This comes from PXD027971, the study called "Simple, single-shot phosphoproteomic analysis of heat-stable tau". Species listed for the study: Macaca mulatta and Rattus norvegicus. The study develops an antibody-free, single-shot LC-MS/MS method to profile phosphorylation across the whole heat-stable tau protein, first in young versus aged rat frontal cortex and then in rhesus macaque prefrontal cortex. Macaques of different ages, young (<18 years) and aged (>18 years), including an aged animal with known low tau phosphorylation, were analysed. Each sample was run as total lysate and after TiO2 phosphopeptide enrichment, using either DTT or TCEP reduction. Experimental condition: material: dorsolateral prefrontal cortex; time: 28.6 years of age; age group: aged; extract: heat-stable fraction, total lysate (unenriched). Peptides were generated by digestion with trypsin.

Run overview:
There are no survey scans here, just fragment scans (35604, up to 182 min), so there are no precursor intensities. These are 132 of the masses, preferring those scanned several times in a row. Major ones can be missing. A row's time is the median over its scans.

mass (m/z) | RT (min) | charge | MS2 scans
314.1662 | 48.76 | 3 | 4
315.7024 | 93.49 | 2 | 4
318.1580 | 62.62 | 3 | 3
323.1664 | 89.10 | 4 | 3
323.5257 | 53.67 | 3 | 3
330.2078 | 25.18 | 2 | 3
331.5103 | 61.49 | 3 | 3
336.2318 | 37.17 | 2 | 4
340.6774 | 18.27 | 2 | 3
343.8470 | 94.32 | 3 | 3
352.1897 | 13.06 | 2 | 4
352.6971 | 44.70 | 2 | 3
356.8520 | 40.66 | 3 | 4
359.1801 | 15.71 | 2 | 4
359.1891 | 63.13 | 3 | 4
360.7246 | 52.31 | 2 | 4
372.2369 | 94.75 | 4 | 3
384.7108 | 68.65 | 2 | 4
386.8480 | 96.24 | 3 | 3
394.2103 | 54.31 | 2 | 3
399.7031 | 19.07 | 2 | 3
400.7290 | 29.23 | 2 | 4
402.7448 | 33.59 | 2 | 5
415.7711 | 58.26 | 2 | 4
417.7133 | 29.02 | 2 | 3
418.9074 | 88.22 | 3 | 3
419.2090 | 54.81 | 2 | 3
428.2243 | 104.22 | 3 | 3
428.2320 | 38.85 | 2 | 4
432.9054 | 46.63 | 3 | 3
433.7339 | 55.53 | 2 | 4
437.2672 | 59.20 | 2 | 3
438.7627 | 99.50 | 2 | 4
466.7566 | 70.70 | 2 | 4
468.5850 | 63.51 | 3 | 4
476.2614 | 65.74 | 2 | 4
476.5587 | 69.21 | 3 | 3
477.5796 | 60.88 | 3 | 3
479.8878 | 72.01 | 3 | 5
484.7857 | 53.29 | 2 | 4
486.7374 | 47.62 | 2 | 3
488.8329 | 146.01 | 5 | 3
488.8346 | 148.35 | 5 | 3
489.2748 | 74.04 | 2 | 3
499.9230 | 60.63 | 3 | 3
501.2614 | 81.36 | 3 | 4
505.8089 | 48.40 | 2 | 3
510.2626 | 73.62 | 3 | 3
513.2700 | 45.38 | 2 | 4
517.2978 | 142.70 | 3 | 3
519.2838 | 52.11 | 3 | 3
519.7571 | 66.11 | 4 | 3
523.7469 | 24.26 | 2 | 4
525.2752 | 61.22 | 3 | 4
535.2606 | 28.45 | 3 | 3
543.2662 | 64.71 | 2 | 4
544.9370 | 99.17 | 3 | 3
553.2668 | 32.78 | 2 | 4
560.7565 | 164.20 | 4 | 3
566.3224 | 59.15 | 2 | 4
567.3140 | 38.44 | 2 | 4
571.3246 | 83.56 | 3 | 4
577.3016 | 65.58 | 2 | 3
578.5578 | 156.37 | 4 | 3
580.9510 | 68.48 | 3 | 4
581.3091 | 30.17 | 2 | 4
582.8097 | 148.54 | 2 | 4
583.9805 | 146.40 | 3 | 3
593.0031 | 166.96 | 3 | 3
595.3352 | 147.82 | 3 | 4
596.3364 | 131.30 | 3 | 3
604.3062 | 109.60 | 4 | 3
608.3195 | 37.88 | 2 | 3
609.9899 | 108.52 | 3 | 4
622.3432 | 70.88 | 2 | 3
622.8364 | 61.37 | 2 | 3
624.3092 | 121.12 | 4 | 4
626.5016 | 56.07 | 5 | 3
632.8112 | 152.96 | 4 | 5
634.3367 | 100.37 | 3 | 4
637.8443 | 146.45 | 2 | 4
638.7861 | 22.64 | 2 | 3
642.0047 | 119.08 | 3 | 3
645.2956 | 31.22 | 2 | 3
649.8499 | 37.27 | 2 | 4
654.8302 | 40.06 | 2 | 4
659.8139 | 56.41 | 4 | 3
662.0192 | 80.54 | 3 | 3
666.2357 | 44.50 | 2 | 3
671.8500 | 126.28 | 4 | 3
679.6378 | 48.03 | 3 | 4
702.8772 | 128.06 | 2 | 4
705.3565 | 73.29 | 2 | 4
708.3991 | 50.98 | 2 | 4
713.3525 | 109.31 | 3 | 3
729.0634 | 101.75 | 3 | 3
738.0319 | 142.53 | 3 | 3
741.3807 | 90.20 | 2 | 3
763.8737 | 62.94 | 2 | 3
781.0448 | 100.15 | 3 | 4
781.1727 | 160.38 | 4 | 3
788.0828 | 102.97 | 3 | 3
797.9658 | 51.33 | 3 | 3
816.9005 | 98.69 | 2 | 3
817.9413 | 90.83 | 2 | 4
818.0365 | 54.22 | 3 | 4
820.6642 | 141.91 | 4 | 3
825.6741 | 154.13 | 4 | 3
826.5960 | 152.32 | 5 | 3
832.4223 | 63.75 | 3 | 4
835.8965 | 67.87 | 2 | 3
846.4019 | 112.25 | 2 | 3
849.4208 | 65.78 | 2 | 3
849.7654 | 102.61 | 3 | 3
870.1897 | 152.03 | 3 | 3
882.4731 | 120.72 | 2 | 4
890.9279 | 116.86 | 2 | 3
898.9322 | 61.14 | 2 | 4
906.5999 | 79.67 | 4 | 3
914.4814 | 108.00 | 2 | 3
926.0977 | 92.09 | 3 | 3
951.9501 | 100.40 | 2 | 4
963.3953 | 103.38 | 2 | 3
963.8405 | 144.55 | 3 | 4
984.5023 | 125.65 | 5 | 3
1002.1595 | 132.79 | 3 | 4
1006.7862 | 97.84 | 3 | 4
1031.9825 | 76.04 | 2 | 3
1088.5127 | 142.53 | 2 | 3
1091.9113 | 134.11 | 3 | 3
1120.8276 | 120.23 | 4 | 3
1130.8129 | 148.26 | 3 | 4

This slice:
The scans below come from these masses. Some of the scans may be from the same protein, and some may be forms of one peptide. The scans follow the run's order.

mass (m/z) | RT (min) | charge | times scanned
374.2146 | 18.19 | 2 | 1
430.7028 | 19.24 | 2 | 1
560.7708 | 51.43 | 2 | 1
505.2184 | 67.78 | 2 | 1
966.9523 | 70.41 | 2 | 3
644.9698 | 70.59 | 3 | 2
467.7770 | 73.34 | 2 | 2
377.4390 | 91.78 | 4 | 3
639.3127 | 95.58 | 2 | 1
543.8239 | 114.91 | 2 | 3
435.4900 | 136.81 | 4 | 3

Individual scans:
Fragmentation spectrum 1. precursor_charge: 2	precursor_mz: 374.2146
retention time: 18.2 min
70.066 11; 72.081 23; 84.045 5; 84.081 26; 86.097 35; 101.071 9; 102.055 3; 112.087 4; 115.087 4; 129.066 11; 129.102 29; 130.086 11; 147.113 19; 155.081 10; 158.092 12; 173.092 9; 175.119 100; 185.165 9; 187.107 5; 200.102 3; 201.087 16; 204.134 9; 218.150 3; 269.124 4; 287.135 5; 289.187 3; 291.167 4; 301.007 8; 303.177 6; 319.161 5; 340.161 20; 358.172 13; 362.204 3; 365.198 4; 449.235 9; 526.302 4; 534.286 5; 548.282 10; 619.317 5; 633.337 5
Matched peaks: 84.05 is Imm-Q-NH3 | 84.08 is Imm-K-NH3 | 101.07 is Imm-Q | 129.10 is y1-H2O | 130.09 is y1-NH3 | 147.11 is y1 | 218.15 is y2 | 289.19 is y3 | 548.28 is y5 | 619.32 is y6
Interpretation: KAQMAAK
Match confidence: 90%
Source protein: Wee1-like protein kinase (Wee1, Q63802, Rattus norvegicus)

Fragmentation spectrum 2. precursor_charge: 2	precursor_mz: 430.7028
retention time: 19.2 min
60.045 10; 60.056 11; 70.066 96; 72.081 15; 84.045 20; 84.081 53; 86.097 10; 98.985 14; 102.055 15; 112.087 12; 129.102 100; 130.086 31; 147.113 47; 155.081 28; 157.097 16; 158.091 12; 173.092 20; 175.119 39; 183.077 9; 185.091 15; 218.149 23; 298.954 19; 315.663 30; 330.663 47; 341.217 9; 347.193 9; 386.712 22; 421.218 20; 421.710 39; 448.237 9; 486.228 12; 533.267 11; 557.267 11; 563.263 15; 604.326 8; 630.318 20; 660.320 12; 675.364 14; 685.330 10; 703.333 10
Matched peaks: 70.07 is Imm-P | 84.05 is Imm-E-H2O | 84.08 is Imm-K-NH3 | 102.06 is a1 | 129.10 is y1-H2O | 130.09 is y1-NH3 | 147.11 is y1 | 173.09 is a2 | 183.08 is b2-H2O | 330.66 is y6++ | 347.19 is y3 | 448.24 is y4 | 563.26 is y5 | 660.32 is y6
Interpretation: EAPDTAEK
Match confidence: 98%
Source protein: Coiled-coil domain containing 124 (CCDC124, A0A1D5QAG8)

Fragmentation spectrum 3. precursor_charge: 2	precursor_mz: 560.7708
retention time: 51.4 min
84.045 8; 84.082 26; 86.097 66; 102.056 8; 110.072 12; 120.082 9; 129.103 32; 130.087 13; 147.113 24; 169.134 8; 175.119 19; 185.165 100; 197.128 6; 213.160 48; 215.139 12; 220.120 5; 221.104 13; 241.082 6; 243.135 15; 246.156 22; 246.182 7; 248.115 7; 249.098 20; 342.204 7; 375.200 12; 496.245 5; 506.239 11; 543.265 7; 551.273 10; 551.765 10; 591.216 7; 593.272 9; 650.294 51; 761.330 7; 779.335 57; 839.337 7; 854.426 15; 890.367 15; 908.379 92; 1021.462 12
Matched peaks: 84.05 is Imm-E-H2O | 86.10 is Imm-L/I | 102.06 is Imm-E | 175.12 is y1 | 185.17 is a2 | 213.16 is b2 | 215.14 is internal LE-CO | 243.14 is internal LE | 246.16 is y2 | 342.20 is b3 | 375.20 is y3 | 506.24 is y4 | 551.77 is prec-H2O++ | 593.27 is y5 | 650.29 is y6 | 761.33 is y7-H2O | 779.34 is y7 | 890.37 is y8-H2O | 908.38 is y8 | 1021.46 is y9
Interpretation: VLEEGSMEAR
Match confidence: 99%
Source protein: Coiled-coil domain containing 124 (CCDC124, A0A1D5QAG8)

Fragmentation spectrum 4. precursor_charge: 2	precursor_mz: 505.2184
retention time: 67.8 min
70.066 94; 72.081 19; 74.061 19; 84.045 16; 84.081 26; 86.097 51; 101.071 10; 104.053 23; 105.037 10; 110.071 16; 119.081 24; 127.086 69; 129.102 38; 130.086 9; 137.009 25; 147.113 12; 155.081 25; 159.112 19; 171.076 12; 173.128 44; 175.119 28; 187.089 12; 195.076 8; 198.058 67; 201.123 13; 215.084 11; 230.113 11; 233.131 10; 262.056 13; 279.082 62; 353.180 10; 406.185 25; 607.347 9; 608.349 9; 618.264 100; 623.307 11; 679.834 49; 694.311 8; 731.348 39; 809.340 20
Matched peaks: 70.07 is Imm-P | 84.05 is Imm-Q-NH3 | 86.10 is Imm-L/I | 101.07 is Imm-Q | 104.05 is Imm-M | 175.12 is y1 | 215.08 is b2-CH4SO | 279.08 is b2 | 406.19 is y3 | 618.26 is y5 | 731.35 is y6
Interpretation: MM(ox)IPDCQR
Match confidence: 85%
Runners-up: M(ox)MIPDCQR 10%
Localization is not certain.
Source protein: Tubulin-specific chaperone A (TBCA, H9EXE9)

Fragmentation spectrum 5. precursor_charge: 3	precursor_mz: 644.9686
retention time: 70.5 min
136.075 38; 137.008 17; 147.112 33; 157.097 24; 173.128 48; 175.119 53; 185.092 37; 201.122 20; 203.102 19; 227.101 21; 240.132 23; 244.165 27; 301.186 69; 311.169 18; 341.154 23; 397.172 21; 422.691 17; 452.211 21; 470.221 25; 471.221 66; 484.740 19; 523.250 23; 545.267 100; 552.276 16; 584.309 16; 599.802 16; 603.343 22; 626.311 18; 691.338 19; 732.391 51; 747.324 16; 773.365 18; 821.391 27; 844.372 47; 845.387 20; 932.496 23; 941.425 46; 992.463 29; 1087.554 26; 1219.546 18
Matched peaks: 175.12 is y1 | 240.13 is b3 | 311.17 is b4 | 397.17 is internal DPPS | 422.69 is y8++ | 452.21 is internal PAAPD | 470.22 is internal PASVD | 471.22 is y9++ | 523.25 is b6 | 545.27 is y5 | 691.34 is b8 | 747.32 is y7 | 844.37 is y8 | 941.43 is y9 | 992.46 is b11
Interpretation: APAAPDPASVDPPSDPSADR
Match confidence: 90%
Source protein: APC membrane recruitment protein 2 (FAM123A, H9FFK7)

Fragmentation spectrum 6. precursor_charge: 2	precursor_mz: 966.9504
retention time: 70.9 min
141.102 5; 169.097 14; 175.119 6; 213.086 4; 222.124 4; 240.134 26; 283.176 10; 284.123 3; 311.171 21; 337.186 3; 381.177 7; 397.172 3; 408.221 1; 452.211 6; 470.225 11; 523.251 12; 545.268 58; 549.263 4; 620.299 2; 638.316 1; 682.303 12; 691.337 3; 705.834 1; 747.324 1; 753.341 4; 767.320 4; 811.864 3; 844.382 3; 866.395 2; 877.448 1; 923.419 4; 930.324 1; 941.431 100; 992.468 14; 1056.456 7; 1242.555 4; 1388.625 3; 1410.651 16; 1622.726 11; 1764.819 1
Same neutral mass as scan 5, in a different charge state and at about the same time. The peaks in common include that scan's b6, b8, b11, y1, y5, y7, y8 and y9.
Matched peaks: 141.10 is a2 | 169.10 is b2 | 175.12 is y1 | 213.09 is internal PD | 222.12 is b3-H2O | 240.13 is b3 | 283.18 is a4 | 284.12 is internal APD | 311.17 is b4 | 337.19 is internal PAAP | 381.18 is internal APDP | 397.17 is internal DPPS | 408.22 is b5 | 452.21 is internal PAAPD | 470.23 is internal PASVD | 523.25 is b6 | 545.27 is y5 | 549.26 is internal PAAPDP | 620.30 is b7 | 691.34 is b8 | 705.83 is y14++ | 747.32 is y7 | 811.86 is y16++ | 844.38 is y8 | 877.45 is b10 | 923.42 is y9-H2O | 941.43 is y9 | 992.47 is b11 | 1056.46 is y10 | 1242.56 is y12 | 1388.63 is b15 | 1410.65 is y14 | 1622.73 is y16 | 1764.82 is y18
Interpretation: APAAPDPASVDPPSDPSADR
Match confidence: 99%
Source protein: APC membrane recruitment protein 2 (FAM123A, H9FFK7)

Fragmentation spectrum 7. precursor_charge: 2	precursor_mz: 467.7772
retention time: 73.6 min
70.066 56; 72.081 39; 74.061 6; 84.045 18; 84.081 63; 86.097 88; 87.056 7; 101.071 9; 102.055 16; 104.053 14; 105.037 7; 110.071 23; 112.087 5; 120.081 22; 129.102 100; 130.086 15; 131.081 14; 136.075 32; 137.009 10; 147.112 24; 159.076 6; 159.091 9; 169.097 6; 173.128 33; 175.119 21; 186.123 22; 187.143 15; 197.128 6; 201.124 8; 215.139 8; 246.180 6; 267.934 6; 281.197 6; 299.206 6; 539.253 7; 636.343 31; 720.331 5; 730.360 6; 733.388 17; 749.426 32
Matched peaks: 84.05 is Imm-Q-NH3 | 84.08 is Imm-K-NH3 | 86.10 is Imm-L/I | 101.07 is Imm-Q | 112.09 is Imm-R-NH3 | 136.08 is Imm-Y | 169.10 is b2-NH3 | 175.12 is y1 | 186.12 is b2 | 281.20 is b3-H2O | 299.21 is b3 | 636.34 is y5 | 749.43 is y6
Interpretation: GKLGQYIR
Match confidence: 90%
Source protein: Na(+)/H(+) exchange regulatory cofactor NHE-RF1 (NHERF1, F6TPX1)

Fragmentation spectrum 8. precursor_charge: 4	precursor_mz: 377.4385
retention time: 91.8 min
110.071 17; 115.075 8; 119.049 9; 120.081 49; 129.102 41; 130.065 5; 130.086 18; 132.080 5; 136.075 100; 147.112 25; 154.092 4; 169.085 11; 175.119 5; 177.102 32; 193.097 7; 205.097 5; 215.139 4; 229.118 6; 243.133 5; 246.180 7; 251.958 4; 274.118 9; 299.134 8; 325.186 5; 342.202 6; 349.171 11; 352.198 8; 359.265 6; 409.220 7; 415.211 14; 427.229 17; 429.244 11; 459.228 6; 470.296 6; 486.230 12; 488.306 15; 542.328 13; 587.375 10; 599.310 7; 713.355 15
Matched peaks: 110.07 is Imm-H | 120.08 is Imm-F | 129.10 is y1-H2O | 130.09 is y1-NH3 | 136.08 is Imm-Y | 147.11 is y1 | 177.10 is internal GF-CO | 205.10 is internal GF | 299.13 is internal GPSG | 349.17 is y3 | 352.20 is b4-H2O | 409.22 is b5-H2O | 427.23 is b5 | 459.23 is y8++ | 486.23 is y4 | 599.31 is y5 | 713.36 is y6
Interpretation: KGPSGYGFNLHSDK
Match confidence: 99%
Source protein: Na(+)/H(+) exchange regulatory cofactor NHE-RF1 (NHERF1, F6TPX1)

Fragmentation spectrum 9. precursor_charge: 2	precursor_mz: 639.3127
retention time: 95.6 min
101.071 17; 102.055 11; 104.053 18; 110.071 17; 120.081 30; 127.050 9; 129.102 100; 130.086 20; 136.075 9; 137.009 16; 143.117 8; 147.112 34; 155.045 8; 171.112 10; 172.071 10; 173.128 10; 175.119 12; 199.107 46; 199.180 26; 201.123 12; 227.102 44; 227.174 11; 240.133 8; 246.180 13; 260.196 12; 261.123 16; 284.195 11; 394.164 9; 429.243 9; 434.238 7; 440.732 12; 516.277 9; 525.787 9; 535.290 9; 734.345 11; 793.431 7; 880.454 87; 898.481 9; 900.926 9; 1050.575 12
Matched peaks: 102.06 is Imm-E | 120.08 is Imm-F | 129.10 is y1-H2O | 130.09 is y1-NH3 | 147.11 is y1 | 155.05 is b2-NH3 | 172.07 is b2 | 434.24 is y3 | 440.73 is y7++ | 535.29 is y4 | 734.35 is internal PTFTWT | 880.45 is y7
Interpretation: GNPEPTFTWTK
Match confidence: 99%
Source protein: Neural cell adhesion molecule L1-like protein (CHL1, H9FNY9)

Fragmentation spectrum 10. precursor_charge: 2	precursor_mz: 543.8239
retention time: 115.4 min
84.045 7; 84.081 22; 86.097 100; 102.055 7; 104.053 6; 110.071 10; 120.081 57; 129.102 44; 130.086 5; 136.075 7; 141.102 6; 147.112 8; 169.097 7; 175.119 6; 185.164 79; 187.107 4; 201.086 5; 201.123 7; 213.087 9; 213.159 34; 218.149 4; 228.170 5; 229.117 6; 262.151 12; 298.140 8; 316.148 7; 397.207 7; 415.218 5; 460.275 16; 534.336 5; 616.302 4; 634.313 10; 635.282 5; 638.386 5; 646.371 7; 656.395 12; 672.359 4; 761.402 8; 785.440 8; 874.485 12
Matched peaks: 84.05 is Imm-E-H2O | 84.08 is Imm-K-NH3 | 86.10 is Imm-L/I | 102.06 is Imm-E | 169.10 is internal SV-H2O | 185.16 is a2 | 187.11 is internal SV | 201.09 is y2-H2O | 201.12 is internal LD-CO | 213.16 is b2 | 228.17 is internal VK | 229.12 is internal LD | 298.14 is internal LDS-H2O | 316.15 is internal LDS | 415.22 is internal VLDS | 460.28 is y4 | 646.37 is y6 | 761.40 is y7 | 874.49 is y8
Interpretation: LVLDSVKLEA
Match confidence: 80%
Runners-up: IVLDSVKLEA 10%
The sequence fits with Ile and with Leu.
Source protein: Tubulin-specific chaperone A (TBCA, H9EXE9)

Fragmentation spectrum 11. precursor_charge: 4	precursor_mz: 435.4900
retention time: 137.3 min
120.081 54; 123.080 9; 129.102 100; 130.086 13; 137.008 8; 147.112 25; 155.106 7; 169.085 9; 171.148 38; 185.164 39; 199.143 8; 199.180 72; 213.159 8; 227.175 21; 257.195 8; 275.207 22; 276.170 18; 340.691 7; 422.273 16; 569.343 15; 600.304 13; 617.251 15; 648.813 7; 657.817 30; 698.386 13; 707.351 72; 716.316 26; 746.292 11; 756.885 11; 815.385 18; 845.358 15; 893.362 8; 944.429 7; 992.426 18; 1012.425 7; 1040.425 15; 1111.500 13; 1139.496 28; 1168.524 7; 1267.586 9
Matched peaks: 120.08 is Imm-F | 129.10 is y1-H2O | 130.09 is y1-NH3 | 147.11 is y1 | 171.15 is internal VV-CO | 185.16 is internal LV-CO | 199.14 is internal VV | 199.18 is a2 | 213.16 is internal LV | 227.18 is b2 | 257.20 is y2-H2O | 275.21 is y2 | 276.17 is internal FK | 340.69 is y5-H2O++ | 422.27 is y3 | 569.34 is y4 | 600.30 is y9++ | 648.81 is y10-H2O++ | 657.82 is y10++ | 698.39 is y5 | 707.35 is y11++ | 756.89 is y12++
Interpretation: LLVVDRETDEFFKK
Match confidence: 99%
Source protein: Na(+)/H(+) exchange regulatory cofactor NHE-RF1 (NHERF1, F6TPX1)

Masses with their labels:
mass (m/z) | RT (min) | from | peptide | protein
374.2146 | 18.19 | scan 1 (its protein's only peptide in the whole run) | KAQMAAK | Wee1 (rests on one peptide)
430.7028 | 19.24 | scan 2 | EAPDTAEK | CCDC124
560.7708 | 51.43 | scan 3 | VLEEGSMEAR | CCDC124
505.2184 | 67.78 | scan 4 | MM(ox)IPDCQR (site uncertain) | TBCA
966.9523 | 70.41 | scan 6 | APAAPDPASVDPPSDPSADR | FAM123A
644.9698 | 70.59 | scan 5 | APAAPDPASVDPPSDPSADR | FAM123A
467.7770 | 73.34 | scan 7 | GKLGQYIR | NHERF1
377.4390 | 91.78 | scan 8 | KGPSGYGFNLHSDK | NHERF1
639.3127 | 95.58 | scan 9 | GNPEPTFTWTK | CHL1
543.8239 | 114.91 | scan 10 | LVLDSVKLEA (I or L uncertain) | TBCA
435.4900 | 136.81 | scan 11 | LLVVDRETDEFFKK | NHERF1

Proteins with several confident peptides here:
- Scans 2 and 3: 2 peptides of Coiled-coil domain containing 124 (CCDC124, A0A1D5QAG8). These scans cover residues 112-119 and 136-145 of its 223 residues.
- Scans 4 and 10: 2 peptides of Tubulin-specific chaperone A (TBCA, H9EXE9). These scans cover residues 62-69 and 99-108 of its 108 residues.
- Scans 7, 8 and 11: 3 peptides of Na(+)/H(+) exchange regulatory cofactor NHE-RF1 (NHERF1, F6TPX1). These scans cover residues 33-40, 159-172 and 257-270 of its 387 residues.